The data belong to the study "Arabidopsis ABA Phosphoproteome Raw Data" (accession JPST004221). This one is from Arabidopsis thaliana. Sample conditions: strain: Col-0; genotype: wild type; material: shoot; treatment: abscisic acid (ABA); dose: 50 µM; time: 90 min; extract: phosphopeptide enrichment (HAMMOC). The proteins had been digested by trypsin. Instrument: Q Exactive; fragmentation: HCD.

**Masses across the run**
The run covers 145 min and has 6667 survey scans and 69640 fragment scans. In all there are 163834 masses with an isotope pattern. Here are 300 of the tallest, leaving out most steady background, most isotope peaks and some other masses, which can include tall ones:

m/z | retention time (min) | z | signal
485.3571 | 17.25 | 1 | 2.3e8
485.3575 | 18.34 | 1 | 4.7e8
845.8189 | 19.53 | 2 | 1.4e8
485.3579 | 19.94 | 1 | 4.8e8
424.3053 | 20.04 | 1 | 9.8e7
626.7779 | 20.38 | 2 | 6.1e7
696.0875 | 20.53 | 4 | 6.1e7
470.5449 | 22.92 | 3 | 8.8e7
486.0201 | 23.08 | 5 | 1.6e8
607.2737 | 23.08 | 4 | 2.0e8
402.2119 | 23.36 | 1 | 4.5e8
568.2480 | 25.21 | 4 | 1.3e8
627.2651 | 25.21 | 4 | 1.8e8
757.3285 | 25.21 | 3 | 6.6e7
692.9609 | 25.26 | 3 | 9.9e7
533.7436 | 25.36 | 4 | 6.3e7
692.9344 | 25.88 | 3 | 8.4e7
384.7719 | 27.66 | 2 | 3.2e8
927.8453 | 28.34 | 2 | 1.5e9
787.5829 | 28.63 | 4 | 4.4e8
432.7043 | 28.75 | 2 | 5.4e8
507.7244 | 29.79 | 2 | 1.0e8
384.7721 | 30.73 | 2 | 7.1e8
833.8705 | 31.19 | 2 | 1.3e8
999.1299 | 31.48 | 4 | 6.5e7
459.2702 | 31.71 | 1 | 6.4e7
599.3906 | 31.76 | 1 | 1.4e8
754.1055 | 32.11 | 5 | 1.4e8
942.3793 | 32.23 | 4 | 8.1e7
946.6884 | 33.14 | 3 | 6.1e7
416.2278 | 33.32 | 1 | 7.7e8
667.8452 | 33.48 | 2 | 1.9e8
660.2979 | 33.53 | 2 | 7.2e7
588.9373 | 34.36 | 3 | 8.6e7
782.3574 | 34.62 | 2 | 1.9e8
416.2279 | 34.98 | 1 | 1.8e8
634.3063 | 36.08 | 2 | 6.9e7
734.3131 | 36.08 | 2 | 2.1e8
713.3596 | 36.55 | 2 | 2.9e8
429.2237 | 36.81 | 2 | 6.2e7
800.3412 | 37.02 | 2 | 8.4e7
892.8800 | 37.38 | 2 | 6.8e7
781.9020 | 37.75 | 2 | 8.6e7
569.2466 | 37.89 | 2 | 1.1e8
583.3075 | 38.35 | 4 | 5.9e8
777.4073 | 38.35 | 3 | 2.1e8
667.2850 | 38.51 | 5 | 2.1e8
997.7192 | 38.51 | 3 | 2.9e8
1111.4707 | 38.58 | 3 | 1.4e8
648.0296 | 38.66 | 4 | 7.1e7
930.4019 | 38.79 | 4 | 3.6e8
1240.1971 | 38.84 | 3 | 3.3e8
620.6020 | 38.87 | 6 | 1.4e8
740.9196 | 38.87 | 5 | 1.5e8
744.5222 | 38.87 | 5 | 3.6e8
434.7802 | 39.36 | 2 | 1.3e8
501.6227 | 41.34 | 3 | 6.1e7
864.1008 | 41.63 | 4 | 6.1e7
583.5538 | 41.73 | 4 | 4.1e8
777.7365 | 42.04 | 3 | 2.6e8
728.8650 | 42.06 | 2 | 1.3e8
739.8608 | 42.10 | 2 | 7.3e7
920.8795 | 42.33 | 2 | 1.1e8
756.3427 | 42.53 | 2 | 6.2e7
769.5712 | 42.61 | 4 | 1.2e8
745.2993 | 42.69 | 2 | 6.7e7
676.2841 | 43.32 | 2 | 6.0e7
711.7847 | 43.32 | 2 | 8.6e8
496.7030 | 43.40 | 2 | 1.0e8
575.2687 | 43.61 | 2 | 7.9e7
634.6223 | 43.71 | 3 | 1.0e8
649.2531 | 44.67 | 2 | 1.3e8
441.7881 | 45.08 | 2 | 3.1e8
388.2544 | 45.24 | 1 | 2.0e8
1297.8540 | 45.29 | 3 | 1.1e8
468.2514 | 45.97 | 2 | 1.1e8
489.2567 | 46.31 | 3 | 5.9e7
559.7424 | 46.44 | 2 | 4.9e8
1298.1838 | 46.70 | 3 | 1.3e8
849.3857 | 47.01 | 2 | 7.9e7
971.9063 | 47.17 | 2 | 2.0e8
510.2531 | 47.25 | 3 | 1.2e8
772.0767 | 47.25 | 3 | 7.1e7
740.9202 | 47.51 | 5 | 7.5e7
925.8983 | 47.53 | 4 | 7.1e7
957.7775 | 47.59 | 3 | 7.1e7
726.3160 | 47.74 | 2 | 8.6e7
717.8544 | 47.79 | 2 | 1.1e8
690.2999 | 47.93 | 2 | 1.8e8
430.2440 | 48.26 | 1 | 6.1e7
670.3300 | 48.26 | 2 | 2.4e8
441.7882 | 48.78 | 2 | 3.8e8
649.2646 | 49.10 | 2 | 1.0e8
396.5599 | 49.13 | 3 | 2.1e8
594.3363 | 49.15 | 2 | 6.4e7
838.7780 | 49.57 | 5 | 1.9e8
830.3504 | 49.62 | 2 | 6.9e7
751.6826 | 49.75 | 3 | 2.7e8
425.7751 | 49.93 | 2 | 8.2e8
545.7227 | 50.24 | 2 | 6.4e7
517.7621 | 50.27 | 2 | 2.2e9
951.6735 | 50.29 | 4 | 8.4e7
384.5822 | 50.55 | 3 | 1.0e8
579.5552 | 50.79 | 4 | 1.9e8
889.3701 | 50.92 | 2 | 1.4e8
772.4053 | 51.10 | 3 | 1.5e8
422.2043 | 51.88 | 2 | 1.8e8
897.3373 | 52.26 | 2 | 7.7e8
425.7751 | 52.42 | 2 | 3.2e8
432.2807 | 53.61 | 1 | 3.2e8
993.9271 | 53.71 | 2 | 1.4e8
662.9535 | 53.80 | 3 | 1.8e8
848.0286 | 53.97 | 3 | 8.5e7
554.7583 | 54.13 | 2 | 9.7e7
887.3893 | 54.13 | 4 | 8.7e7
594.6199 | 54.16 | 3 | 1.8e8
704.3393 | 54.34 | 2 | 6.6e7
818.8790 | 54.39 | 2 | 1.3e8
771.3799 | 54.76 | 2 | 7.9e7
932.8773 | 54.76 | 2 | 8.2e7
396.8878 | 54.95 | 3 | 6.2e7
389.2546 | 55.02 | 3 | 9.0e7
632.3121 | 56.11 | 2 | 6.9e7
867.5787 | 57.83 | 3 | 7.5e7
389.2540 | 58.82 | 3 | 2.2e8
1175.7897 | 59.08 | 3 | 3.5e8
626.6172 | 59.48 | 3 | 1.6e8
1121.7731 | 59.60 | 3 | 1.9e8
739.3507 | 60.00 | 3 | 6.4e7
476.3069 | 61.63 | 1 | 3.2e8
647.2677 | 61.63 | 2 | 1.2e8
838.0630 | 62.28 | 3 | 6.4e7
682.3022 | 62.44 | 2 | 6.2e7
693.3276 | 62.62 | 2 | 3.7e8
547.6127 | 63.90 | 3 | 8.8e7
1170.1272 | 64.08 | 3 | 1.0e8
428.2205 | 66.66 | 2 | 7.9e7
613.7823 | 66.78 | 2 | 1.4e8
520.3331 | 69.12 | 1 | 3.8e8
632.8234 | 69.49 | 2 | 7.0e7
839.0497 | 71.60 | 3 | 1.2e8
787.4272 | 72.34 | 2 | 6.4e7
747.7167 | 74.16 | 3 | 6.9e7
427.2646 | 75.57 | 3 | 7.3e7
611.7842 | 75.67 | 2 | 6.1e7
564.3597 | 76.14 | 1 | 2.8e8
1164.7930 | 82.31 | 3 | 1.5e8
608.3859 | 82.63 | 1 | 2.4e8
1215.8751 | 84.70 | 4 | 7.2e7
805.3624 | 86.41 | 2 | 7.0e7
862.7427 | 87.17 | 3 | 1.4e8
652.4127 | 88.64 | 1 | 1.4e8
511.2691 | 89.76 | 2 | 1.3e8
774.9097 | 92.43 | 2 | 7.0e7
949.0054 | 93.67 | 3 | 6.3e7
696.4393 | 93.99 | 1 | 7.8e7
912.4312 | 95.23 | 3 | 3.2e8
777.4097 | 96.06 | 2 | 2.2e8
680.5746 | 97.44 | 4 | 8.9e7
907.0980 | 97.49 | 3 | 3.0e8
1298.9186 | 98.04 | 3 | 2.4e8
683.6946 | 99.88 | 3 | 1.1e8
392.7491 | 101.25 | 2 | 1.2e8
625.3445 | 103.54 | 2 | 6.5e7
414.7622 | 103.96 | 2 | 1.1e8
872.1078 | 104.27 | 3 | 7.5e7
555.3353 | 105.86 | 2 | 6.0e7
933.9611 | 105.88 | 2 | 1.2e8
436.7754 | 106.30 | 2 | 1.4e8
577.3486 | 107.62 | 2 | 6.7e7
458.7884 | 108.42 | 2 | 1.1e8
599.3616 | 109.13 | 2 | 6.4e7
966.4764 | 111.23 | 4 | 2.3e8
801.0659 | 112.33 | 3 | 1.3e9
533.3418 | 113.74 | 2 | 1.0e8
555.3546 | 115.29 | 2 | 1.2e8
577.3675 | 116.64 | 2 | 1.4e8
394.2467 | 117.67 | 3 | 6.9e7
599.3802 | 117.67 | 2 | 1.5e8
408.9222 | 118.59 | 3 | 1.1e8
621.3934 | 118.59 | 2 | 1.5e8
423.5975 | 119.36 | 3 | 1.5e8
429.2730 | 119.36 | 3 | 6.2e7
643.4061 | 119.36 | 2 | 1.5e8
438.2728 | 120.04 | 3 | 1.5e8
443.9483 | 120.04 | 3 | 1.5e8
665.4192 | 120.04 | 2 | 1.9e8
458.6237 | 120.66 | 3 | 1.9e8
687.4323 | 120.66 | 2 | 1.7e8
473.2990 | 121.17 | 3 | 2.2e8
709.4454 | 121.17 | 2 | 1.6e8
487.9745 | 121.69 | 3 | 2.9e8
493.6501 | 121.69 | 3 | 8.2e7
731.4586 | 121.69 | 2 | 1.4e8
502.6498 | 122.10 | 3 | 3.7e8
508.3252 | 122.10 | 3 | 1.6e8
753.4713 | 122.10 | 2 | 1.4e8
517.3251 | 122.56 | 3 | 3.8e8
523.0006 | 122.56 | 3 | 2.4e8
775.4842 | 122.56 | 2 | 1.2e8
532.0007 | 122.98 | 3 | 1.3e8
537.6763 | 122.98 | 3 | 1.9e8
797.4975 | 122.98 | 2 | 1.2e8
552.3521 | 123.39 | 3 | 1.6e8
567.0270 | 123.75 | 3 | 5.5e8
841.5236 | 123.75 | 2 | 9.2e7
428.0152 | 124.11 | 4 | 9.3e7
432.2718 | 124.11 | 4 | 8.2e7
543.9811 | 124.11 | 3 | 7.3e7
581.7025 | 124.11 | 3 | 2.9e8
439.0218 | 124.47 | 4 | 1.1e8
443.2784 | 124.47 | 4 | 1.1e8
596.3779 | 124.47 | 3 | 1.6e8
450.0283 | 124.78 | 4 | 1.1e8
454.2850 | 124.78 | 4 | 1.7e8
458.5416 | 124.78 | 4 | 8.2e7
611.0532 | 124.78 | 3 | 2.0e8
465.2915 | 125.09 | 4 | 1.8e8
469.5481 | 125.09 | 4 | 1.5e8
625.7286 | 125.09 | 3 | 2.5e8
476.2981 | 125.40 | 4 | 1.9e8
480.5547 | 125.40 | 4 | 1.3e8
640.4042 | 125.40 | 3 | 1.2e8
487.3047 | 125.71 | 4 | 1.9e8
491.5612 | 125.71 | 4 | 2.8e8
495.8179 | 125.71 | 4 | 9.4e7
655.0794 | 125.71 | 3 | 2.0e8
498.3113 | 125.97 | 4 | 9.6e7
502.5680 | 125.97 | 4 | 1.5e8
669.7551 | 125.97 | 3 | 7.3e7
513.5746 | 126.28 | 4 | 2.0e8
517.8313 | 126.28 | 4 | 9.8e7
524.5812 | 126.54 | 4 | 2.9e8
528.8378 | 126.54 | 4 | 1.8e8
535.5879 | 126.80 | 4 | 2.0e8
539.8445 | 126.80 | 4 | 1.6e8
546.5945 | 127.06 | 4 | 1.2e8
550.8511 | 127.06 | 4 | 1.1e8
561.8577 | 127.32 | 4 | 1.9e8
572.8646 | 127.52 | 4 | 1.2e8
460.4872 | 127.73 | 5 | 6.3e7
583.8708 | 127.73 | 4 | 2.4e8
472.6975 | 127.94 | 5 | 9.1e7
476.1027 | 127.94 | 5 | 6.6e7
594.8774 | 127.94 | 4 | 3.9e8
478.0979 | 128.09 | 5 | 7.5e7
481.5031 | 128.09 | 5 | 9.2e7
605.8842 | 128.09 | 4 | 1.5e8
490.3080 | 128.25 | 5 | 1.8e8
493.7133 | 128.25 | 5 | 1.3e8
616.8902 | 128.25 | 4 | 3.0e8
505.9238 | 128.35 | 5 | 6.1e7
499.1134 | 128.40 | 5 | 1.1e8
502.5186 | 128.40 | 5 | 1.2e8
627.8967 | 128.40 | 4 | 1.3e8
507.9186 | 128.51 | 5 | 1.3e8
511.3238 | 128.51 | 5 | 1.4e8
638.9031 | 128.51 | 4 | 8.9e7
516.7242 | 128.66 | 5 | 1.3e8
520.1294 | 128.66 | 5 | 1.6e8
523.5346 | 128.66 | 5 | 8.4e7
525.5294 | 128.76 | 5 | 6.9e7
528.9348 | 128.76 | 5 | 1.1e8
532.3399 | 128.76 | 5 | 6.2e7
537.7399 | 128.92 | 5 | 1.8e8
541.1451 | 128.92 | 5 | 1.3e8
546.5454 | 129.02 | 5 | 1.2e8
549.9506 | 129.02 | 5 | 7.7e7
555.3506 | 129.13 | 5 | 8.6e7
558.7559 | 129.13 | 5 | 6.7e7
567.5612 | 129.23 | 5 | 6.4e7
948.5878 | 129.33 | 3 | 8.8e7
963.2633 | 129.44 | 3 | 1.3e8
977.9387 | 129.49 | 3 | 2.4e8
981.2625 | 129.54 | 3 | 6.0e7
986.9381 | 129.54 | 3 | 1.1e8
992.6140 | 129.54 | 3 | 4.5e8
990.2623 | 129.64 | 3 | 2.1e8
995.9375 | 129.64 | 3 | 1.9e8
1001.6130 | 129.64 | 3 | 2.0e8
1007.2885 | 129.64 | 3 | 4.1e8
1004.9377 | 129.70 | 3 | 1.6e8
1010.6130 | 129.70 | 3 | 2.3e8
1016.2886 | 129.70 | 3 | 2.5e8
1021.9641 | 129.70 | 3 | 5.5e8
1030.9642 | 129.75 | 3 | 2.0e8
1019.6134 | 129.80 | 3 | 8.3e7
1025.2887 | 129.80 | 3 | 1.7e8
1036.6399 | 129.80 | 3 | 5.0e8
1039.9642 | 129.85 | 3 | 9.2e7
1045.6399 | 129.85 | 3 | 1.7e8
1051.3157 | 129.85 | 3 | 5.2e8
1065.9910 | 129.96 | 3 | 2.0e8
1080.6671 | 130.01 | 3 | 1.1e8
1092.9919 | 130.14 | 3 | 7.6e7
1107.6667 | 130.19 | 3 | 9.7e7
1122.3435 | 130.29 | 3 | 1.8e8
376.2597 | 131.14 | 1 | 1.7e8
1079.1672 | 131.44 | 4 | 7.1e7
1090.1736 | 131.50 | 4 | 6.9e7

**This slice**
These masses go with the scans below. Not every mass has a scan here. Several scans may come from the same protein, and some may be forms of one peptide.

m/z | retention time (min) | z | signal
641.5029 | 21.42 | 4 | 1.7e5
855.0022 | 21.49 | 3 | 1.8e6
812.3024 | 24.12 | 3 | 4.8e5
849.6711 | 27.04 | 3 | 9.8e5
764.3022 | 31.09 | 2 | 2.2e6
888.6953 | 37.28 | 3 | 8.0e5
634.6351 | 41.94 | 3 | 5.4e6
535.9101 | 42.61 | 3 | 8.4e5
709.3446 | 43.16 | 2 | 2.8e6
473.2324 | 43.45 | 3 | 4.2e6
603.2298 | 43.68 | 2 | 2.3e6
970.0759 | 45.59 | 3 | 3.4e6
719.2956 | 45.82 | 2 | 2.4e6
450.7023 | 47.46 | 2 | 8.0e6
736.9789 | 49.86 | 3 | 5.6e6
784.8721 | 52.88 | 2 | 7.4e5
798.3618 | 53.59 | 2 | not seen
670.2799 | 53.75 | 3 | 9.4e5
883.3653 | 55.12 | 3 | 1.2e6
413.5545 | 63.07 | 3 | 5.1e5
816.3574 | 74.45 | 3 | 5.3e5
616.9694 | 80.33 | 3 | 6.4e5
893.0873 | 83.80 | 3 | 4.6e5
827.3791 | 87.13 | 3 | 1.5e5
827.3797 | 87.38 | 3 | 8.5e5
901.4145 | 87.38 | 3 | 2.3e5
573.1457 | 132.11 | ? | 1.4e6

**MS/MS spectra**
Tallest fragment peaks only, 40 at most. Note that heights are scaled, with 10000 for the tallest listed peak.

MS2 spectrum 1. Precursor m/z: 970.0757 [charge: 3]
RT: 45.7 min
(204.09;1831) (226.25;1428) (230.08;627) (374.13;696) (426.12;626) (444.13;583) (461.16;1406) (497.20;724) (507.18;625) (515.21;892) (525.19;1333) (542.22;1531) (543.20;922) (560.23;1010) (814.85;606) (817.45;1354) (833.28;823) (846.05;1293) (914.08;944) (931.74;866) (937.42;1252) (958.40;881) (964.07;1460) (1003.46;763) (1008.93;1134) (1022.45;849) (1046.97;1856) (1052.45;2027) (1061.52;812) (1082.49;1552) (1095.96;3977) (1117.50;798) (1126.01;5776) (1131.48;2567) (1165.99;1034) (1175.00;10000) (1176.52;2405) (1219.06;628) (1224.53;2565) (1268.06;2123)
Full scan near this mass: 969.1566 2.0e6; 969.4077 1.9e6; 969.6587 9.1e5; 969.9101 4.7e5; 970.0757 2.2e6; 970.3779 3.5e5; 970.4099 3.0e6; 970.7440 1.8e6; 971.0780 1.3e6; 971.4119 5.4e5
Ions assigned: 230.08 (internal DN), 374.13 (b4), 444.13 (b5-NH3), 461.16 (b5), 542.22 (b6-H2O), 543.20 (b6-NH3), 560.23 (b6), 814.85 (y14^2), 817.45 (y8), 937.42 (p-H3PO4^3), 964.07 (p-H2O^3), 1003.46 (y19-H3PO4^2), 1008.93 (y18^2), 1046.97 (y20-H3PO4^2), 1052.45 (y19^2), 1061.52 (y10), 1082.49 (y21-H3PO4^2), 1095.96 (y20^2), 1126.01 (y22-H3PO4^2), 1131.48 (y21^2), 1165.99 (y22-H2O^2), 1175.00 (y22^2), 1219.06 (y24-H3PO4^2), 1224.53 (y23^2), 1268.06 (y24^2)
Sequence: GSDNSVSASSSTAERES(+79.97)DEDSSNALAVR
P(correct): 70%
Could also be: GSDNSVSASSS(+79.97)TAERESDEDSSNALAVR, 10%; GSDNSVSASSST(+79.97)AERESDEDSSNALAVR, 5%

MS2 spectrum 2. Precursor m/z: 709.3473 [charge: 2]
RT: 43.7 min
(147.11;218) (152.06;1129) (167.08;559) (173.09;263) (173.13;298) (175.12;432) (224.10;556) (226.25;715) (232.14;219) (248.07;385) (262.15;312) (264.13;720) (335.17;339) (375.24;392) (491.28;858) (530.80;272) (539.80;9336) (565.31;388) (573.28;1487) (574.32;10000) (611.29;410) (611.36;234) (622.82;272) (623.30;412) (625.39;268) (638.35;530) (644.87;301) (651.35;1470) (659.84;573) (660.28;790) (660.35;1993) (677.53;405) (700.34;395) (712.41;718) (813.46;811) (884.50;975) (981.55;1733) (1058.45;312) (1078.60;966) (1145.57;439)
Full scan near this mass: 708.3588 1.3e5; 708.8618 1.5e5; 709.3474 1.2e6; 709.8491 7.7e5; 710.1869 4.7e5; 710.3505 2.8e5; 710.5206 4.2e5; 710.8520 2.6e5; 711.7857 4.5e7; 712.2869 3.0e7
Ions assigned: 173.09 (b2), 175.12 (y1), 262.15 (y2), 375.24 (y3), 491.28 (y9^2), 530.80 (y10-H2O^2), 539.80 (y10^2), 574.32 (y11-H3PO4^2), 623.30 (y11^2), 660.35 (p-H3PO4^2), 700.34 (p-H2O^2), 712.41 (y6), 813.46 (y7), 884.50 (y8), 981.55 (y9), 1078.60 (y10)
Sequence: ATS(+79.97)PPATSHILSR
P(correct): 99%

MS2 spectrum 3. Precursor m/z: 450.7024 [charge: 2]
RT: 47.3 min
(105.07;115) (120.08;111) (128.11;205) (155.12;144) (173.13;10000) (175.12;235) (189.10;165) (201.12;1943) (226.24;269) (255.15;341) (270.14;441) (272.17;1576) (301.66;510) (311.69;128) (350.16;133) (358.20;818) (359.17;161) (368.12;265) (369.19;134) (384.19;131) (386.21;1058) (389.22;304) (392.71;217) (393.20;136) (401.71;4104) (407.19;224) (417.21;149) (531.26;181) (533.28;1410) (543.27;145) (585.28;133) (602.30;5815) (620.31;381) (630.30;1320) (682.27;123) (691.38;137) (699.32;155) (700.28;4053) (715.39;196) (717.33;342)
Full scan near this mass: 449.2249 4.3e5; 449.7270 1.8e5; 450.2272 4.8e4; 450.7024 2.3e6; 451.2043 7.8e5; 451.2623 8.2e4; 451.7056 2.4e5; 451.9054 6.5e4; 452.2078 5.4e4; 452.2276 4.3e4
Ions assigned: 120.08 (imm F), 173.13 (a2), 175.12 (y1), 201.12 (b2), 255.15 (y2-NH3), 270.14 (b3-H3PO4), 272.17 (y2), 301.66 (y5-H3PO4^2), 358.20 (y6-H3PO4^2), 359.17 (internal FNP), 368.12 (b3), 369.19 (y3-NH3), 386.21 (y3), 401.71 (p-H3PO4^2), 407.19 (y6^2), 417.21 (b4-H3PO4), 531.26 (b5-H3PO4), 533.28 (y4), 602.30 (y5-H3PO4), 682.27 (y5-H2O), 700.28 (y5), 715.39 (y6-H3PO4)
Sequence: SIS(+79.97)FNPR
P(correct): 99%

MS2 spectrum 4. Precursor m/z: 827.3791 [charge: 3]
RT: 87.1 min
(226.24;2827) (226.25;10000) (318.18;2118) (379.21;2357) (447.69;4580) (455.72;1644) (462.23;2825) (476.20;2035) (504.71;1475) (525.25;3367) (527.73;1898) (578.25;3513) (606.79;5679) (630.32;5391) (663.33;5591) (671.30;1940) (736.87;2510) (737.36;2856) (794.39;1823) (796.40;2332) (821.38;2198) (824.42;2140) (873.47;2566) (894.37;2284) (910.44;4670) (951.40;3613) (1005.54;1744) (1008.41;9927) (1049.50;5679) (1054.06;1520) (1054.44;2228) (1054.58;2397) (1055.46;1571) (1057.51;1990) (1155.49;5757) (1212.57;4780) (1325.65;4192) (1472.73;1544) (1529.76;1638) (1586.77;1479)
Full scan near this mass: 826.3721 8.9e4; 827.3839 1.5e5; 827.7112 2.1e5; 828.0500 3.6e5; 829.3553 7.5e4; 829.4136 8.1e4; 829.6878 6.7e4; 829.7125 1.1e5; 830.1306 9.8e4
Ions assigned: 318.18 (y3), 379.21 (b4), 447.69 (y9^2), 455.72 (y11-H3PO4^2), 462.23 (y5), 476.20 (y10^2), 504.71 (y11^2), 525.25 (b12^2), 578.25 (y12^2), 606.79 (b13^2), 630.32 (y7), 663.33 (b14^2), 736.87 (b15^2), 737.36 (b15^2 M+1), 796.40 (y9-H3PO4), 894.37 (y9), 910.44 (y11-H3PO4), 951.40 (y10), 1008.41 (y11), 1049.50 (b12), 1057.51 (y12-H3PO4), 1155.49 (y12), 1212.57 (b13), 1325.65 (b14), 1472.73 (b15), 1529.76 (b16), 1586.77 (b17)
Sequence: VHAAPGGGSSLDYLFGGPS(+79.97)PAGSGNK
P(correct): 90%

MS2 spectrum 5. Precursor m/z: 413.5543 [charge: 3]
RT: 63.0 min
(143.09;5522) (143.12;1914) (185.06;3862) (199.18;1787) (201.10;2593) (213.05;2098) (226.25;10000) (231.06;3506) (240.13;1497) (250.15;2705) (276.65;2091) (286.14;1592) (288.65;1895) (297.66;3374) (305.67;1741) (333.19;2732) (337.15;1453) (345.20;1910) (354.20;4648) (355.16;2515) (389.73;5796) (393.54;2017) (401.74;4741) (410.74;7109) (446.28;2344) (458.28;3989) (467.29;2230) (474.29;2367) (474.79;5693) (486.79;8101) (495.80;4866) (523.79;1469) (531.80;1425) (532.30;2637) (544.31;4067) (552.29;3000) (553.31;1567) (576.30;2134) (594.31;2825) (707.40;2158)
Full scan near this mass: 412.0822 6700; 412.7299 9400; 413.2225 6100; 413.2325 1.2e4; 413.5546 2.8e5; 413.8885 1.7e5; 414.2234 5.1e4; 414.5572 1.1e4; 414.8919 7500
Ions assigned: nothing assigned
Sequence: unknown

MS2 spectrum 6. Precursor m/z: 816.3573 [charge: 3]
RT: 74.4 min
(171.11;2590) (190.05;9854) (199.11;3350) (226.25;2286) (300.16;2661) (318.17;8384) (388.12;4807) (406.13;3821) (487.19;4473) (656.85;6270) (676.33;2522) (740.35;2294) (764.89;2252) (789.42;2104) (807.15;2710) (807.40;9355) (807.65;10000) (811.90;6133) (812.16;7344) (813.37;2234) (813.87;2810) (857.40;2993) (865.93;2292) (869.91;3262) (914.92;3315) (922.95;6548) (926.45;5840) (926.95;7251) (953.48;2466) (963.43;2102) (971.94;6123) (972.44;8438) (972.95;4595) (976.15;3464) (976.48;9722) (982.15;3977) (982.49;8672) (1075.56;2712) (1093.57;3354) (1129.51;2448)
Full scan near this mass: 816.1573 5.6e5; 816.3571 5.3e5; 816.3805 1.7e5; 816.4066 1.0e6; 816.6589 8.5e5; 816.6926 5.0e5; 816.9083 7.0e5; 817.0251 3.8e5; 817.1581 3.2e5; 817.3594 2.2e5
Ions assigned: 190.05 (b1), 388.12 (b3-H2O), 406.13 (b3), 487.19 (b4-H2O), 656.85 (y13^2), 740.35 (y14^2), 857.40 (y16^2), 865.93 (y17-H3PO4^2), 914.92 (y17^2), 922.95 (y18-H3PO4^2), 963.43 (y18-NH3^2), 971.94 (y18^2), 972.44 (y18^2 M+1), 1129.51 (y21^2)
Sequence: (+42.01)-M(+15.99)DTVNDSFS(+79.97)PGSSRPSPATLSR
P(correct): 85%

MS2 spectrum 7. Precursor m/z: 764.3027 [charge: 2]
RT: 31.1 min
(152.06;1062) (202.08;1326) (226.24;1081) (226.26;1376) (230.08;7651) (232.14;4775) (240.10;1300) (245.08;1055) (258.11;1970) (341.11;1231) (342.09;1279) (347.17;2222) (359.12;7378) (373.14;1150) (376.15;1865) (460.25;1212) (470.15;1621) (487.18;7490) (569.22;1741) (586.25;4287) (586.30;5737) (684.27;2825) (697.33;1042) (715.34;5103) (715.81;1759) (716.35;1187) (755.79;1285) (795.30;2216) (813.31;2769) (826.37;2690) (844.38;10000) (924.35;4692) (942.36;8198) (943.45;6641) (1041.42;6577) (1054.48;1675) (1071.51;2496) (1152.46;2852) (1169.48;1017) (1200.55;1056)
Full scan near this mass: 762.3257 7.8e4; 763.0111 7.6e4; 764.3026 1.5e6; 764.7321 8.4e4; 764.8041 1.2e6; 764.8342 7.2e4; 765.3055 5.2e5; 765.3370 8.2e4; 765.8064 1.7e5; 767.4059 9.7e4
Ions assigned: 202.08 (a2), 230.08 (b2), 232.14 (y2), 240.10 (internal EQ-H2O), 245.08 (internal DE), 258.11 (internal EQ), 341.11 (b3-H2O), 342.09 (b3-NH3), 347.17 (y3), 359.12 (b3), 373.14 (internal DEQ), 460.25 (y4), 470.15 (b4-NH3), 487.18 (b4), 569.22 (b5-NH3), 586.25 (b5), 586.30 (y6-H3PO4), 684.27 (y6), 715.34 (y7-H3PO4), 755.79 (p-NH3^2), 795.30 (y7-H2O), 813.31 (y7), 844.38 (y8-H3PO4), 924.35 (y8-H2O), 942.36 (y8), 943.45 (y9-H3PO4), 1041.42 (y9), 1071.51 (y10-H3PO4), 1152.46 (y10-NH3), 1169.48 (y10), 1200.55 (y11-H3PO4)
Sequence: NDEQVEEGS(+79.97)LDGR
P(correct): 99%

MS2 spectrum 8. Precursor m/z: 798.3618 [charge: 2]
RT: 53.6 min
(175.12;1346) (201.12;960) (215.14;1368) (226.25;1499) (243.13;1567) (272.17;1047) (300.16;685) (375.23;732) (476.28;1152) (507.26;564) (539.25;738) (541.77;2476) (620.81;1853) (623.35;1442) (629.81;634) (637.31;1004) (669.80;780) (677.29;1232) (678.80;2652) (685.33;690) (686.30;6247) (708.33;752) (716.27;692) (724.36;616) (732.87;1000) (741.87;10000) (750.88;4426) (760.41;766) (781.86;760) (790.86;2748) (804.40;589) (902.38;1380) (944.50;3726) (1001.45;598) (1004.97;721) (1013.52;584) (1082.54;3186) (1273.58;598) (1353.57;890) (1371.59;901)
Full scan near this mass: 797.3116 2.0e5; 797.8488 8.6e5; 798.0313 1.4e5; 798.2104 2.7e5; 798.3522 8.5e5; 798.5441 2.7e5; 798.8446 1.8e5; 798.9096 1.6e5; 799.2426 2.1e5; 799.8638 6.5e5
Ions assigned: 175.12 (y1), 215.14 (a2), 243.13 (b2), 677.29 (y13^2), 1353.57 (y13)
Sequence: ELSAM(+15.99)GLDPSSAMDR
P(correct): 50%
Could also be: ELSAMGLDPSSAM(+15.99)DR, 5%

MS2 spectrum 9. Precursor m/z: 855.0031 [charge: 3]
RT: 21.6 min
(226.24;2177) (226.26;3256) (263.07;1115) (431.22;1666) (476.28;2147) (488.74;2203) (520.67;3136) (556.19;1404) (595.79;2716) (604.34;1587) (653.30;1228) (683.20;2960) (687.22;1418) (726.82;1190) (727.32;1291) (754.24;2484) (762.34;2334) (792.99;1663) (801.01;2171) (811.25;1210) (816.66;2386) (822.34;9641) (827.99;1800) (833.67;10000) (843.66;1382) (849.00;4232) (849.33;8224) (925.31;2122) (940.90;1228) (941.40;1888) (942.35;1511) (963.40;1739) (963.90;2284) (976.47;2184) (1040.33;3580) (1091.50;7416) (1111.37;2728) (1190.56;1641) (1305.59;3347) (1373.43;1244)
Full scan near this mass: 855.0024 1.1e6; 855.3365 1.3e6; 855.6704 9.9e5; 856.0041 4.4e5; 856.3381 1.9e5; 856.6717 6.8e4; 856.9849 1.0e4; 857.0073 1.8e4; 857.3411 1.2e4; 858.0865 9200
Ions assigned: 263.07 (internal M(+15.99)D), 431.22 (y7^2), 476.28 (y4), 488.74 (y8^2), 520.67 (b9^2), 556.19 (b10^2), 595.79 (y10^2), 604.34 (y5), 653.30 (y11^2), 683.20 (b5), 687.22 (b12^2), 726.82 (y12^2), 727.32 (y12^2 M+1), 754.24 (b6), 762.34 (y13^2), 816.66 (y21^3), 822.34 (p-H3PO4^3), 833.67 (p-CH4SO^3), 849.00 (p-H2O^3), 849.33 (p-NH3^3), 925.31 (b8), 940.90 (y17^2), 941.40 (y17^2 M+1), 942.35 (b9-H3PO4), 976.47 (y8), 1040.33 (b9), 1091.50 (y9), 1111.37 (b10), 1190.56 (y10), 1305.59 (y11), 1373.43 (b12)
Sequence: DRS(+79.97)EDAGNDAM(+15.99)DVDDEQQSNKK
P(correct): 99%

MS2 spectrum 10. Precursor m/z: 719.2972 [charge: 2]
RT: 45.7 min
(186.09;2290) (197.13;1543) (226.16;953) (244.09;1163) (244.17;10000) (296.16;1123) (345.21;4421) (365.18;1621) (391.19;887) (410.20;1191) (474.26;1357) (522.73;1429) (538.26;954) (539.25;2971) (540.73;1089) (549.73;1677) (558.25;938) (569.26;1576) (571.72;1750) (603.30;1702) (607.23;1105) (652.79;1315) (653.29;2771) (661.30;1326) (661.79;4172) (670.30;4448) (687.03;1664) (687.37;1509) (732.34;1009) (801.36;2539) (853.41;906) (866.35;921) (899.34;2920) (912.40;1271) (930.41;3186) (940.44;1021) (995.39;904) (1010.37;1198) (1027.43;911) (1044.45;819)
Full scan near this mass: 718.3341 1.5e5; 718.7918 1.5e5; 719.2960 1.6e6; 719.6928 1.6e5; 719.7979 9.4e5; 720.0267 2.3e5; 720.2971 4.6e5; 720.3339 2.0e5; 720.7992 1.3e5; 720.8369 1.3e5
Ions assigned: 186.09 (internal AN), 197.13 (a2), 226.16 (y2-H2O), 244.09 (internal NE), 244.17 (y2), 296.16 (b3), 345.21 (y3), 410.20 (b4), 474.26 (y4), 522.73 (y9-H3PO4^2), 539.25 (b5), 558.25 (y10-H3PO4^2), 571.72 (y9^2), 603.30 (y5), 607.23 (y10^2), 670.30 (p-H3PO4^2), 732.34 (y6), 801.36 (y7-H3PO4), 866.35 (b8-H3PO4), 899.34 (y7), 930.41 (y8-H3PO4), 995.39 (b9-H3PO4), 1010.37 (y8-H2O), 1044.45 (y9-H3PO4)
Sequence: (-17.03)-QLANES(+79.97)EEETPK
P(correct): 99%

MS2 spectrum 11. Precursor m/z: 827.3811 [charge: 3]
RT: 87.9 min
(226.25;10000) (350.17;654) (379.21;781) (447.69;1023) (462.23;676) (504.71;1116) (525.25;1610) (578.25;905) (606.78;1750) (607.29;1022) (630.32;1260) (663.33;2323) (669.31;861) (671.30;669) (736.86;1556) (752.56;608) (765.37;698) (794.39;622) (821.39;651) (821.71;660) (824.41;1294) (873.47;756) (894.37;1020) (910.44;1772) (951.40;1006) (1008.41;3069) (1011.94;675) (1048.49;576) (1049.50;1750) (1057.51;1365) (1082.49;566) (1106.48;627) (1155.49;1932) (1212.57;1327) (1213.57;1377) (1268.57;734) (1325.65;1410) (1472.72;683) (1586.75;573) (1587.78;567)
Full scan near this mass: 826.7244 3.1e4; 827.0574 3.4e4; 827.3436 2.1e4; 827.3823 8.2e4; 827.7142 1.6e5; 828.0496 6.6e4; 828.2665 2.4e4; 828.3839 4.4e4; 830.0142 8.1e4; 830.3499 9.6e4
The same precursor as scan 4. Shared peaks include that scan's y7, y9, y9^2, y10, y11, y11^2, y12 and y12^2.
Ions assigned: 350.17 (y8-H3PO4^2), 379.21 (b4), 447.69 (y9^2), 462.23 (y5), 504.71 (y11^2), 525.25 (b12^2), 578.25 (y12^2), 606.78 (b13^2), 630.32 (y7), 663.33 (b14^2), 736.86 (b15^2), 765.37 (b16^2), 821.39 (b10), 821.71 (p-NH3^3), 894.37 (y9), 910.44 (y11-H3PO4), 951.40 (y10), 1008.41 (y11), 1049.50 (b12), 1057.51 (y12-H3PO4), 1155.49 (y12), 1212.57 (b13), 1213.57 (b13 M+1), 1268.57 (y13), 1325.65 (b14), 1472.72 (b15)
Sequence: VHAAPGGGSSLDYLFGGPS(+79.97)PAGSGNK
P(correct): 90%

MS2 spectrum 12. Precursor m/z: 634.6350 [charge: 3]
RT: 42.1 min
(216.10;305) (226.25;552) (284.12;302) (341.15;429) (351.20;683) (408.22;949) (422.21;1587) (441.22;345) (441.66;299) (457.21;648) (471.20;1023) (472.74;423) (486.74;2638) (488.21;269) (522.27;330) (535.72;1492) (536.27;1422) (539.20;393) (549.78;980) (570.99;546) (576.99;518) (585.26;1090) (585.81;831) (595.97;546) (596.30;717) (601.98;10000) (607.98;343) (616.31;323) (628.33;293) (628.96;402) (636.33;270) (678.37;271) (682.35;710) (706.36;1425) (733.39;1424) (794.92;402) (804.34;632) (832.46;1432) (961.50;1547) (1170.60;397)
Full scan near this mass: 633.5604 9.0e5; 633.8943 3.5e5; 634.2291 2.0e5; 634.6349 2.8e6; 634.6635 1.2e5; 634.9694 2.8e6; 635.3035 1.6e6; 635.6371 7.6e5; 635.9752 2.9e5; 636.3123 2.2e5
Ions assigned: 216.10 (b2), 284.12 (internal PGE), 341.15 (internal PGEG), 351.20 (y3), 408.22 (y8-NH3^2), 422.21 (b8-H3PO4^2), 441.22 (b4-H3PO4), 471.20 (b8^2), 472.74 (y9-NH3^2), 486.74 (b9-H3PO4^2), 488.21 (internal PGEGF), 535.72 (b9^2), 536.27 (b10-H3PO4^2), 539.20 (b4), 549.78 (y10^2), 585.26 (b10^2), 585.81 (b11-H3PO4^2), 601.98 (p-H3PO4^3), 616.31 (y6-H2O), 628.96 (p-NH3^3), 682.35 (y13^2), 706.36 (b7-H3PO4), 733.39 (y7), 794.92 (y15-H3PO4^2), 804.34 (b7), 832.46 (y8), 961.50 (y9), 1170.60 (b11-H3PO4)
Sequence: SQS(+79.97)RPPAHEVVPGEGFK
P(correct): 95%

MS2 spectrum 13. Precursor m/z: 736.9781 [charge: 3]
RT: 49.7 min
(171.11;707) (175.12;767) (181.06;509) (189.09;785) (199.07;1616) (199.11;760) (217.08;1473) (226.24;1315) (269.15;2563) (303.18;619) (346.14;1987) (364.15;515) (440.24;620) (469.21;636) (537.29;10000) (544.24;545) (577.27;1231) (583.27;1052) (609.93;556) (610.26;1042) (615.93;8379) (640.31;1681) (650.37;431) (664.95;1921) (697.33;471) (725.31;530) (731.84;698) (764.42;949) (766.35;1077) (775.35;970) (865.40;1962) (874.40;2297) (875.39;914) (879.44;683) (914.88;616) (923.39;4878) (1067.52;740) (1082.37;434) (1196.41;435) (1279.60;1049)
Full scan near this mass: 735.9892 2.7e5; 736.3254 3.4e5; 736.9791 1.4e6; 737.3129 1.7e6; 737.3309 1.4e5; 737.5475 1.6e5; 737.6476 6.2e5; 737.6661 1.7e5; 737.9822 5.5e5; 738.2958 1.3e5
Ions assigned: 171.11 (internal PT-CO), 175.12 (y1), 189.09 (a2), 199.07 (b2-H2O), 199.11 (internal PT), 217.08 (b2), 269.15 (y4^2), 303.18 (y2), 346.14 (b3-H2O), 364.15 (b3), 440.24 (y3), 537.29 (y4), 544.24 (b5-H2O), 583.27 (y10-NH3^2), 615.93 (y16^3), 640.31 (y11^2), 650.37 (y5), 664.95 (y17^3), 697.33 (y12^2), 731.84 (y13-H3PO4^2), 764.42 (y6), 775.35 (y14-H3PO4^2), 874.40 (y16-H3PO4^2), 879.44 (y7), 914.88 (y16-NH3^2), 923.39 (y16^2), 1067.52 (y9), 1279.60 (y11)
Sequence: ESFPTSS(+79.97)NPDSTDNIPHQR
P(correct): 90%
Could also be: ESFPTS(+79.97)SNPDSTDNIPHQR, 10%

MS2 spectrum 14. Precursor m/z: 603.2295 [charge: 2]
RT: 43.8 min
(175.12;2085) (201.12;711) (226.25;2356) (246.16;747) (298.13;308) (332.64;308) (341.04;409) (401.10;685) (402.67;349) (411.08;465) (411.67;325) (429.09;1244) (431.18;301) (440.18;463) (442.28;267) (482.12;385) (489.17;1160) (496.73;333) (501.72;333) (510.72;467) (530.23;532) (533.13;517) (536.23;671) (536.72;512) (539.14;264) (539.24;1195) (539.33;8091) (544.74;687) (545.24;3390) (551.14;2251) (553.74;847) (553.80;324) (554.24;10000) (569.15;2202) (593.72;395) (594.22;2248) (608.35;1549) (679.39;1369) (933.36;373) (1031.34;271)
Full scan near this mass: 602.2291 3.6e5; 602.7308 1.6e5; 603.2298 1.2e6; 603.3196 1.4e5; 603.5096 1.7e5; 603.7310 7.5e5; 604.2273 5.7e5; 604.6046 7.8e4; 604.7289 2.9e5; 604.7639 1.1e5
Ions assigned: nothing assigned
Sequence: none found

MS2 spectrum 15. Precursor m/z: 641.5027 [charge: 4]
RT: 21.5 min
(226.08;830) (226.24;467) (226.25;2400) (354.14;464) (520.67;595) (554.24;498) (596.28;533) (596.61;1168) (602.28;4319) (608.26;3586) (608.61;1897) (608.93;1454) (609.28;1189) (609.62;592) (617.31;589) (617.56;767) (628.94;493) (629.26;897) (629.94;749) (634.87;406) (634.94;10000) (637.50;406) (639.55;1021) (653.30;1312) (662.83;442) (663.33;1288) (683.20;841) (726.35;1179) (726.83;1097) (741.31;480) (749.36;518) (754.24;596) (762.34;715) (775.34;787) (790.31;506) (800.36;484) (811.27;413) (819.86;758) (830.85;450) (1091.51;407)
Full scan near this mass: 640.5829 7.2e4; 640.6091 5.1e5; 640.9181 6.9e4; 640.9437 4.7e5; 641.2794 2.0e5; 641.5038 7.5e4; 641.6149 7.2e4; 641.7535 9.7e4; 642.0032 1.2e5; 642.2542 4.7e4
The same neutral mass as scan 9, at another charge and at about the same time. The peaks in common include scan 9's b5, b6, b9^2, y9, y11^2, y12^2 and y13^2.
Ions assigned: 520.67 (b9^2), 653.30 (y11^2), 683.20 (b5), 726.83 (y12^2), 754.24 (b6), 762.34 (y13^2), 811.27 (b7), 819.86 (y14^2), 1091.51 (y9)
Sequence: DRS(+79.97)EDAGNDAM(+15.99)DVDDEQQSNKK
P(correct): 90%

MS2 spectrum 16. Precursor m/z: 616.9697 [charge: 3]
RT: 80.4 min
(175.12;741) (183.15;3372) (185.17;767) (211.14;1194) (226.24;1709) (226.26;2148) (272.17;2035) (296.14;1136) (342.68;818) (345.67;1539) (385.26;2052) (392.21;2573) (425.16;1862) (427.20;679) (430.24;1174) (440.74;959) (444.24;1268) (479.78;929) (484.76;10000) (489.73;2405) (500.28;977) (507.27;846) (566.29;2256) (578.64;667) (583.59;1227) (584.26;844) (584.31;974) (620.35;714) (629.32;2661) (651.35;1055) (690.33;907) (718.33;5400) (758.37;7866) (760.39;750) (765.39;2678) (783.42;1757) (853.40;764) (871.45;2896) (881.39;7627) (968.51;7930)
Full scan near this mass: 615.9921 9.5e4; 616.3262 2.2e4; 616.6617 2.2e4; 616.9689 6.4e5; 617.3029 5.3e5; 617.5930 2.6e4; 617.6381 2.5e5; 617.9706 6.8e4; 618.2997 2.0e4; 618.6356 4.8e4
Ions assigned: 175.12 (y1), 183.15 (internal PI-CO), 211.14 (internal PI), 272.17 (y2), 385.26 (y3), 392.21 (b7-H3PO4^2), 425.16 (b3), 440.74 (b8-H3PO4^2), 484.76 (y8^2), 489.73 (b8^2), 500.28 (y4), 566.29 (y9^2), 584.26 (internal PIEED), 584.31 (p-H3PO4^3), 620.35 (b6-H3PO4), 629.32 (y5), 690.33 (a6), 718.33 (b6), 758.37 (y6), 783.42 (b7-H3PO4), 853.40 (a7), 871.45 (y7), 881.39 (b7), 968.51 (y8)
Sequence: TRS(+79.97)PPVYPIEEDIPR
P(correct): 90%
Could also be: T(+79.97)RSPPVYPIEEDIPR, 10%

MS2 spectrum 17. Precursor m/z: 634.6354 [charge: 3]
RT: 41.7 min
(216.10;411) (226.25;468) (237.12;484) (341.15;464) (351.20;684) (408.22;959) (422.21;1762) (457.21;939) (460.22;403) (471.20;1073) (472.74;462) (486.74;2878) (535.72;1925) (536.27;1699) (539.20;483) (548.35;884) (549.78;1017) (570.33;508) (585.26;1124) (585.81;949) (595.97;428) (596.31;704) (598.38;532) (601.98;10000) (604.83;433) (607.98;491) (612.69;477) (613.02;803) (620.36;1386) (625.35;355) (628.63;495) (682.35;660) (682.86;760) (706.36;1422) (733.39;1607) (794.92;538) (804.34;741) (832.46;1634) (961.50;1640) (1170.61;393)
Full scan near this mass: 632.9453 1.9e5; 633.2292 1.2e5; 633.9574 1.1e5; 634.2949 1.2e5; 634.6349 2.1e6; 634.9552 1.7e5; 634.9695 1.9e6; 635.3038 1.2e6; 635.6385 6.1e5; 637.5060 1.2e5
Same precursor as scan 12 and at about the same time. Shared peaks include scan 12's b9^2, b10^2, y3, y7, y8, y9, y10^2 and y13^2.
Ions assigned: 216.10 (b2), 341.15 (internal PGEG), 351.20 (y3), 408.22 (y8-NH3^2), 422.21 (b8-H3PO4^2), 471.20 (b8^2), 472.74 (y9-NH3^2), 486.74 (b9-H3PO4^2), 535.72 (b9^2), 536.27 (b10-H3PO4^2), 539.20 (b4), 549.78 (y10^2), 585.26 (b10^2), 585.81 (b11-H3PO4^2), 601.98 (p-H3PO4^3), 628.63 (p-H2O^3), 682.35 (y13^2), 682.86 (y13^2 M+1), 706.36 (b7-H3PO4), 733.39 (y7), 794.92 (y15-H3PO4^2), 804.34 (b7), 832.46 (y8), 961.50 (y9), 1170.61 (b11-H3PO4)
Sequence: SQS(+79.97)RPPAHEVVPGEGFK
P(correct): 95%

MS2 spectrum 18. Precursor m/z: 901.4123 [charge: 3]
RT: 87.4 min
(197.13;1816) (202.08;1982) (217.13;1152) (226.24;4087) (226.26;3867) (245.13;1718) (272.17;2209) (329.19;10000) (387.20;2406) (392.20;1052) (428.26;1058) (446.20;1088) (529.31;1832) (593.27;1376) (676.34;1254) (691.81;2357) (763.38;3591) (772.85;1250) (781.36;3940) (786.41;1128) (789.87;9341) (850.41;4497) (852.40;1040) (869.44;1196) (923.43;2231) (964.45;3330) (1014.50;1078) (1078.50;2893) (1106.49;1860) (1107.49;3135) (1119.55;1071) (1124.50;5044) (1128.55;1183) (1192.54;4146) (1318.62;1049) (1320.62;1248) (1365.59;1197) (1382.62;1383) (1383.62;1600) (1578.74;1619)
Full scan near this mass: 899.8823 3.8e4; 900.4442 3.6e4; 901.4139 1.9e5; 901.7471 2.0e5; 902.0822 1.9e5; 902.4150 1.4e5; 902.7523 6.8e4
Ions assigned: nothing assigned
Sequence: no reliable match

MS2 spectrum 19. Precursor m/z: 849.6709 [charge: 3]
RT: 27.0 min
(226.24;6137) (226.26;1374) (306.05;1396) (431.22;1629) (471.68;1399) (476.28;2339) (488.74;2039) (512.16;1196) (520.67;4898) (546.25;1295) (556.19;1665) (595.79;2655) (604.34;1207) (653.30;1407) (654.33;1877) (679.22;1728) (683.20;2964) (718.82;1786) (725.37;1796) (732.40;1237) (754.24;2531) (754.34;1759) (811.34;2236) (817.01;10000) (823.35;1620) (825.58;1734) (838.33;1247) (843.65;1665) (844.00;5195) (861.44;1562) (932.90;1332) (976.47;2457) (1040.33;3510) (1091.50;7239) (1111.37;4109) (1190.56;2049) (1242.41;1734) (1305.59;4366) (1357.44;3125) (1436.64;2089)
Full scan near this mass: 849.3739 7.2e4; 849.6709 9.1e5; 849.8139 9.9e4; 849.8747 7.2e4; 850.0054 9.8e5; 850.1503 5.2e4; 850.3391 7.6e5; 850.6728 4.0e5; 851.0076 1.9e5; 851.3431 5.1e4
Compared with scan 15, the neutral mass is about 15.99 Da lighter. Shared peaks include that scan's b5, b6, b9^2, y9 and y11^2. Moved by the same mass, divided by the ion's charge: scan 15's y12^2 to 718.82, y13^2 to 754.34.
Ions assigned: 431.22 (y7^2), 471.68 (b9-H3PO4^2), 476.28 (y4), 488.74 (y8^2), 512.16 (b9-NH3^2), 520.67 (b9^2), 546.25 (y9^2), 556.19 (b10^2), 595.79 (y10^2), 604.34 (y5), 653.30 (y11^2), 679.22 (b12^2), 683.20 (b5), 718.82 (y12^2), 732.40 (y6), 754.24 (b6), 754.34 (y13^2), 817.01 (p-H3PO4^3), 844.00 (p-NH3^3), 861.44 (y7), 932.90 (y17^2), 976.47 (y8), 1040.33 (b9), 1091.50 (y9), 1111.37 (b10), 1190.56 (y10), 1242.41 (b11), 1305.59 (y11), 1357.44 (b12), 1436.64 (y12)
Sequence: DRS(+79.97)EDAGNDAMDVDDEQQSNKK
P(correct): 99%

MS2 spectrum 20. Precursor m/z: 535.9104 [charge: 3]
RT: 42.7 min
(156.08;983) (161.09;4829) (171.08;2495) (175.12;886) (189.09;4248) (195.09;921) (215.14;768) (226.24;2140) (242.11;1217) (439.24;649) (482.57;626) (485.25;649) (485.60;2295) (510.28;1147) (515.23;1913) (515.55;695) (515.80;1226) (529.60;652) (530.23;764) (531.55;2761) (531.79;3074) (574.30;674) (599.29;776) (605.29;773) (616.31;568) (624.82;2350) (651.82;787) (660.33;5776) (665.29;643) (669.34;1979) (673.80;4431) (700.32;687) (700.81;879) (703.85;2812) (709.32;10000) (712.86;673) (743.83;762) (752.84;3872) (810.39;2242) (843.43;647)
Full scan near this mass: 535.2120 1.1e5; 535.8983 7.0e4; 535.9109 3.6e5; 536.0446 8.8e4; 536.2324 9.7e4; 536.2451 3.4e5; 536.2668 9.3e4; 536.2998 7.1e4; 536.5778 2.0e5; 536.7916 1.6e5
Ions assigned: 161.09 (a2), 171.08 (b2-H2O), 175.12 (y1), 189.09 (b2), 242.11 (b3-H2O), 485.25 (y3), 530.23 (p-NH3^3), 599.29 (y4), 624.82 (y11-H3PO4^2), 660.33 (y12-H3PO4^2), 665.29 (y11-NH3^2), 673.80 (y11^2), 700.32 (y12-H2O^2), 700.81 (y12-NH3^2), 703.85 (y13-H3PO4^2), 709.32 (y12^2), 743.83 (y13-H2O^2), 752.84 (y13^2), 810.39 (y6)
Sequence: TSAGVRGS(+79.97)PNNYFR
P(correct): 99%

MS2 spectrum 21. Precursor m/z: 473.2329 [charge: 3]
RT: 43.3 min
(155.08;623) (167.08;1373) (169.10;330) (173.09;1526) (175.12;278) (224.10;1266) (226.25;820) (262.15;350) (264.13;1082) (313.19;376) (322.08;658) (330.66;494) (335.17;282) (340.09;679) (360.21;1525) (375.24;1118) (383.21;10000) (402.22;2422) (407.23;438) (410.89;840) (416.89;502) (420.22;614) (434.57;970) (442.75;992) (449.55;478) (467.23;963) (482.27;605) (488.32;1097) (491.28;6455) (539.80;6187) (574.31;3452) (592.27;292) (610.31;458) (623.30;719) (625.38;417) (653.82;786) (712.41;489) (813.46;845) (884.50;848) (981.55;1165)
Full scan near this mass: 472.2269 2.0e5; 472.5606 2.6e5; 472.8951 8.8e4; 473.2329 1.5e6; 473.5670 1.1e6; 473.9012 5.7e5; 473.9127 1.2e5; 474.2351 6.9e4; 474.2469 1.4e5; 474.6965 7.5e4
The same neutral mass as scan 2, in a different charge state and at about the same time. The peaks in common include scan 2's y3, y6, y7, y8, y9, y9^2, y10^2 and y11^2.
Ions assigned: 155.08 (b2-H2O), 169.10 (internal PA), 173.09 (b2), 175.12 (y1), 262.15 (y2), 313.19 (y5^2), 322.08 (b3-H2O), 340.09 (b3), 360.21 (y10^3), 375.24 (y3), 407.23 (y7^2), 442.75 (y8^2), 449.55 (y12^3), 467.23 (p-H2O^3), 482.27 (y9-H2O^2), 488.32 (y4), 491.28 (y9^2), 539.80 (y10^2), 574.31 (y11-H3PO4^2), 623.30 (y11^2), 625.38 (y5), 712.41 (y6), 813.46 (y7), 884.50 (y8), 981.55 (y9)
Sequence: ATS(+79.97)PPATSHILSR
P(correct): 99%

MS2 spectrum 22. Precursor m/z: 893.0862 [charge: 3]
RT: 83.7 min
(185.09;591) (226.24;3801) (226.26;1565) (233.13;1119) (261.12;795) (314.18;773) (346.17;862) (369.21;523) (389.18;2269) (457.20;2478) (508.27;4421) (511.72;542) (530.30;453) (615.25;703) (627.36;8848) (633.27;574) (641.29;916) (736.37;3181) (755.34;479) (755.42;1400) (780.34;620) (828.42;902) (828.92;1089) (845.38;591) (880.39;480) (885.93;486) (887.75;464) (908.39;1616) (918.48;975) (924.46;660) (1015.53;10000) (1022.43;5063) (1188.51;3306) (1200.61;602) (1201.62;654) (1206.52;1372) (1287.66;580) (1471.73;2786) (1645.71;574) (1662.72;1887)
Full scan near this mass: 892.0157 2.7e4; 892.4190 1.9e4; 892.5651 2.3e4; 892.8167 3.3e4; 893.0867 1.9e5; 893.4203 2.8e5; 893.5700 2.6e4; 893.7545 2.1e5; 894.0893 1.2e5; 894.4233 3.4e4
Ions assigned: 185.09 (internal PS), 233.13 (internal PY-CO), 261.12 (internal PY), 314.18 (y6^2), 389.18 (internal QPY), 457.20 (internal PSSGQ), 508.27 (y9^2), 530.30 (y5), 615.25 (b6-H2O), 627.36 (y6), 633.27 (b6), 736.37 (y14^2), 755.42 (y7), 780.34 (b7), 828.42 (y16^2), 828.92 (y16^2 M+1), 908.39 (b8), 918.48 (y8), 924.46 (b9-H3PO4), 1015.53 (y9), 1022.43 (b9), 1188.51 (b11-H2O), 1200.61 (y11), 1201.62 (y11 M+1), 1206.52 (b11), 1287.66 (y12), 1471.73 (y14), 1645.71 (b16-NH3), 1662.72 (b16)
Sequence: IPS(+79.97)PSAFQNPSPSSGQPYQPGGIQR
P(correct): 90%
Could also be: IPSPS(+79.97)AFQNPSPSSGQPYQPGGIQR, 5%

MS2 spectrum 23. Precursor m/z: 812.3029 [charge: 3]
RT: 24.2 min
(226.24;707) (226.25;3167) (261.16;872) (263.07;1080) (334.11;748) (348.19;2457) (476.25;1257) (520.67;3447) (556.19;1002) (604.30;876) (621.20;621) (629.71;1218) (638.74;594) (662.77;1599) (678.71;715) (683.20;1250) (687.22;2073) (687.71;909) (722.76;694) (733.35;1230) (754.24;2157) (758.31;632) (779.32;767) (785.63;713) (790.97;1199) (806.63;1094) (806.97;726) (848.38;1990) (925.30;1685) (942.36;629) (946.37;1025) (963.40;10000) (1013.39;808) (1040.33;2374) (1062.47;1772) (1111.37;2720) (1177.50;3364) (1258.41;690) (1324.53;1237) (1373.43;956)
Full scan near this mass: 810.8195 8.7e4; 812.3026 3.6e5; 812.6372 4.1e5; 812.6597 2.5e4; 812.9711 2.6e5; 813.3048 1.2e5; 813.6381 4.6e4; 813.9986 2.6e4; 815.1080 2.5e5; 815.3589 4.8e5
Relative to scan 15, this peptide measures about 128.09 Da lighter. Recurring here: scan 15's b5, b6 and b9^2. Shifted by that mass, divided by the ion's charge: scan 15's y9 to 963.40 (y8 here), y12^2 to 662.77 (y11^2 here).
Ions assigned: 261.16 (y2), 263.07 (internal M(+15.99)D), 334.11 (internal DAM(+15.99)), 348.19 (y3), 476.25 (y4), 520.67 (b9^2), 556.19 (b10^2), 604.30 (y5), 629.71 (b11^2), 662.77 (y11^2), 678.71 (b12-NH3^2), 683.20 (b5), 687.22 (b12^2), 733.35 (y6), 754.24 (b6), 790.97 (p-CH4SO^3), 806.63 (p-NH3^3), 848.38 (y7), 925.30 (b8), 942.36 (b9-H3PO4), 946.37 (y8-NH3), 963.40 (y8), 1013.39 (b10-H3PO4), 1040.33 (b9), 1062.47 (y9), 1111.37 (b10), 1177.50 (y10), 1258.41 (b11), 1324.53 (y11), 1373.43 (b12)
Sequence: DRS(+79.97)EDAGNDAM(+15.99)DVDDEQQSNK
P(correct): 99%

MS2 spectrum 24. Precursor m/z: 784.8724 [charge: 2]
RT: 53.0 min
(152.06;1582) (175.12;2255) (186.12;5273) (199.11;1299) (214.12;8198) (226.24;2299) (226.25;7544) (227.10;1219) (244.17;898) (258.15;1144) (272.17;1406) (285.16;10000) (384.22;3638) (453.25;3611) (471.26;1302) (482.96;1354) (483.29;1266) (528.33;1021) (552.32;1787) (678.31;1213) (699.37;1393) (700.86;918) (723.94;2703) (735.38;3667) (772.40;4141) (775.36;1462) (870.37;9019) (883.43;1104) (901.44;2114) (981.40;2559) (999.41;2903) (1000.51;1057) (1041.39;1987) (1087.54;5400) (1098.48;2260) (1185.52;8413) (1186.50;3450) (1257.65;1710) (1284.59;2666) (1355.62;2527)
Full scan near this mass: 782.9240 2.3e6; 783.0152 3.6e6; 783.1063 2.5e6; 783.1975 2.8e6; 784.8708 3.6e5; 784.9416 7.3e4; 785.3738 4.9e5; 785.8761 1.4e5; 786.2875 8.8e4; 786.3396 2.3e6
Ions assigned: 175.12 (y1), 186.12 (a2), 199.11 (internal PT), 214.12 (b2), 227.10 (internal EP), 258.15 (internal AVS), 285.16 (b3), 384.22 (b4), 453.25 (b5-H2O), 471.26 (b5), 552.32 (b6-H2O), 678.31 (y13^2), 699.37 (b7), 772.40 (y8-H3PO4), 870.37 (y8), 901.44 (y9-H3PO4), 981.40 (y9-H2O), 999.41 (y9), 1000.51 (y10-H3PO4), 1087.54 (y11-H3PO4), 1098.48 (y10), 1185.52 (y11), 1257.65 (y13-H3PO4), 1284.59 (y12), 1355.62 (y13)
Sequence: NVAVSVEPTSSS(+79.97)GVR
P(correct): 35%
Could also be: NVAVSVEPTSS(+79.97)SGVR, 30%; NVAVSVEPTS(+79.97)SSGVR, 25%; NVAVSVEPT(+79.97)SSSGVR, 10%

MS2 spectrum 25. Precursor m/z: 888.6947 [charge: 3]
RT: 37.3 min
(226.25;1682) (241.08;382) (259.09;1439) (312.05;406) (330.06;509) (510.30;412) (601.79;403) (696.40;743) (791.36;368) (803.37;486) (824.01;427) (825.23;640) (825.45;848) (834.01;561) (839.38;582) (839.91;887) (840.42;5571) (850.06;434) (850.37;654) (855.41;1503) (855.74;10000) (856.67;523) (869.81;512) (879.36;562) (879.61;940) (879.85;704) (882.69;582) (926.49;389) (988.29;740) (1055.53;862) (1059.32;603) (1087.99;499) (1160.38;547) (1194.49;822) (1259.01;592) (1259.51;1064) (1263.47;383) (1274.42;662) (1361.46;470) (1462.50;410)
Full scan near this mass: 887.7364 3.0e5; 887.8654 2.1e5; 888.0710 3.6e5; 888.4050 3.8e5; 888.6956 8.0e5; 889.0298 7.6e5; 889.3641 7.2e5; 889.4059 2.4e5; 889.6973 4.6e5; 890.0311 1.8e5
Ions assigned: 259.09 (y2-H2O), 510.30 (b5), 601.79 (b11^2), 696.40 (b7), 803.37 (b15^2), 825.45 (b8), 882.69 (p-H2O^3), 926.49 (b9), 988.29 (y7), 1055.53 (b10), 1059.32 (y8), 1160.38 (y9), 1194.49 (b21^2), 1259.01 (b22^2), 1259.51 (b22^2 M+1), 1274.42 (y10), 1361.46 (y11), 1462.50 (y12)
Sequence: GVKPQSVETEM(+15.99)TSNTAY(+79.97)HSEDEE
P(correct): 75%
Could also be: GVKPQSVETEM(+15.99)TSNTAYHS(+79.97)EDEE, 20%

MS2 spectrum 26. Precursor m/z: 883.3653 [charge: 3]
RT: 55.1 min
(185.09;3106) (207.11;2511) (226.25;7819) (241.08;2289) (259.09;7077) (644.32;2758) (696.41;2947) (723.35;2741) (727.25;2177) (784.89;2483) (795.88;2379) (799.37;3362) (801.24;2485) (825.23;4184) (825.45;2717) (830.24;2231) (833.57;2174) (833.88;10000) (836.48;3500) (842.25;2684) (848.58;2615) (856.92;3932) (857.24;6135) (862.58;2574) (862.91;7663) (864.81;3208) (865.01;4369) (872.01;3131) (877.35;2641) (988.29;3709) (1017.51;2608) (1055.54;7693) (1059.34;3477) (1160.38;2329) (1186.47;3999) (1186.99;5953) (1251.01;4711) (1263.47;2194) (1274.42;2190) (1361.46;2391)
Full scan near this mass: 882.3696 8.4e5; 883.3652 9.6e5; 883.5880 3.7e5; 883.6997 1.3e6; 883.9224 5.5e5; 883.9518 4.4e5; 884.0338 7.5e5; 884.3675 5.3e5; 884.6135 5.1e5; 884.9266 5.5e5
Ions assigned: 259.09 (y2-H2O), 644.32 (b12^2), 696.41 (b7), 727.25 (y6-H2O), 825.45 (b8), 877.35 (p-H2O^3), 988.29 (y7), 1055.54 (b10), 1059.34 (y8), 1160.38 (y9), 1251.01 (b22^2), 1274.42 (y10), 1361.46 (y11)
Sequence: GVKPQSVETEMTSNTAY(+79.97)HSEDEE
P(correct): 65%
Could also be: GVKPQSVETEMTSNTAYHS(+79.97)EDEE, 25%

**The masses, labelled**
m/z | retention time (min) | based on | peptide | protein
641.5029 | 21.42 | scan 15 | DRS(+79.97)EDAGNDAM(+15.99)DVDDEQQSNKK | At1g50920
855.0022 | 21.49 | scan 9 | DRS(+79.97)EDAGNDAM(+15.99)DVDDEQQSNKK | At1g50920
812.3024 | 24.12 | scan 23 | DRS(+79.97)EDAGNDAM(+15.99)DVDDEQQSNK | At1g50920
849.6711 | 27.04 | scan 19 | DRS(+79.97)EDAGNDAMDVDDEQQSNKK | At1g50920
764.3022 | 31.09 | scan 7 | NDEQVEEGS(+79.97)LDGR | UPL1
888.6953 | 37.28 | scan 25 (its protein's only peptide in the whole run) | GVKPQSVETEM(+15.99)TSNTAY(+79.97)HSEDEE (site uncertain) | F9K20.6 (rests on one peptide)
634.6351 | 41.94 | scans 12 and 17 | SQS(+79.97)RPPAHEVVPGEGFK | At1g50920
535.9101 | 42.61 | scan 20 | TSAGVRGS(+79.97)PNNYFR | SP1L3
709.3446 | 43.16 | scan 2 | ATS(+79.97)PPATSHILSR | SAC3B
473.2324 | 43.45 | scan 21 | ATS(+79.97)PPATSHILSR | SAC3B
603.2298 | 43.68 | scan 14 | not assigned | -
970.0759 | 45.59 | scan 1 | GSDNSVSASSSTAERES(+79.97)DEDSSNALAVR (site uncertain) | UPL1
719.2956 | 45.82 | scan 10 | (-17.03)-QLANES(+79.97)EEETPK | PDS5D
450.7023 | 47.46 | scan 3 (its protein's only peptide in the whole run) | SIS(+79.97)FNPR | MTPC2 (rests on one peptide)
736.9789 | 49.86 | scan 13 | ESFPTSS(+79.97)NPDSTDNIPHQR (site uncertain) | hypothetical protein (A0A384LCJ3)
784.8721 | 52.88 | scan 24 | NVAVSVEPTSSS(+79.97)GVR (site uncertain) | PDS5D
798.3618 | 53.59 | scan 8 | ELSAM(+15.99)GLDPSSAMDR (uncertain) | At1g50920, if the peptide is right
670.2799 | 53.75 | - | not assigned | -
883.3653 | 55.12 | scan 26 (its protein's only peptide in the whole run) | GVKPQSVETEMTSNTAY(+79.97)HSEDEE (site uncertain) | F9K20.6 (rests on one peptide)
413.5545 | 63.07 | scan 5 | not assigned | -
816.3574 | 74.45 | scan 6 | (+42.01)-M(+15.99)DTVNDSFS(+79.97)PGSSRPSPATLSR | hypothetical protein (A0A384LCJ3)
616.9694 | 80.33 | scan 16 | TRS(+79.97)PPVYPIEEDIPR (site uncertain) | SAC3B
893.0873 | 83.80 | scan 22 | IPS(+79.97)PSAFQNPSPSSGQPYQPGGIQR (site uncertain) | SAC3B
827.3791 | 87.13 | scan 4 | VHAAPGGGSSLDYLFGGPS(+79.97)PAGSGNK | SP1L3
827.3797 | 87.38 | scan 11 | VHAAPGGGSSLDYLFGGPS(+79.97)PAGSGNK | SP1L3
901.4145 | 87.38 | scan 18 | not assigned | -
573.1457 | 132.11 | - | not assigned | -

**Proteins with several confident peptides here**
- Scans 1 and 7: 2 peptides of E3 ubiquitin-protein ligase UPL1 (UPL1, Q8GY23). These scans cover residues 890-917 and 2590-2602 of its 3681 residues.
- Scans 2, 16, 21 and 22: 3 peptides of SAC3 family protein B (SAC3B, F4JAU2). These scans cover residues 113-137, 193-205 and 383-397 of its 1697 residues.
- Scans 4, 11 and 20: 2 peptides of Protein SPIRAL1-like 3 (SP1L3, Q9S7P8). These scans cover residues 66-79 and 97-122 of its 122 residues.
- Scans 6 and 13: 2 peptides of hypothetical protein (At3g58630, A0A384LCJ3). These scans cover residues 1-22 and 129-147 of its 321 residues.
- Scans 9, 12, 15, 17, 19 and 23: 3 peptides of Nucleolar GTP-binding protein 1 (At1g50920, Q9C6I8). These scans cover residues 566-587 and 602-618 of its 671 residues. Scan 8 may belong here too.
- Scans 10 and 24: 2 peptides of Sister chromatid cohesion protein PDS5 homolog D (PDS5D, A8MRD9). These scans cover residues 525-536 and 644-658 of its 826 residues.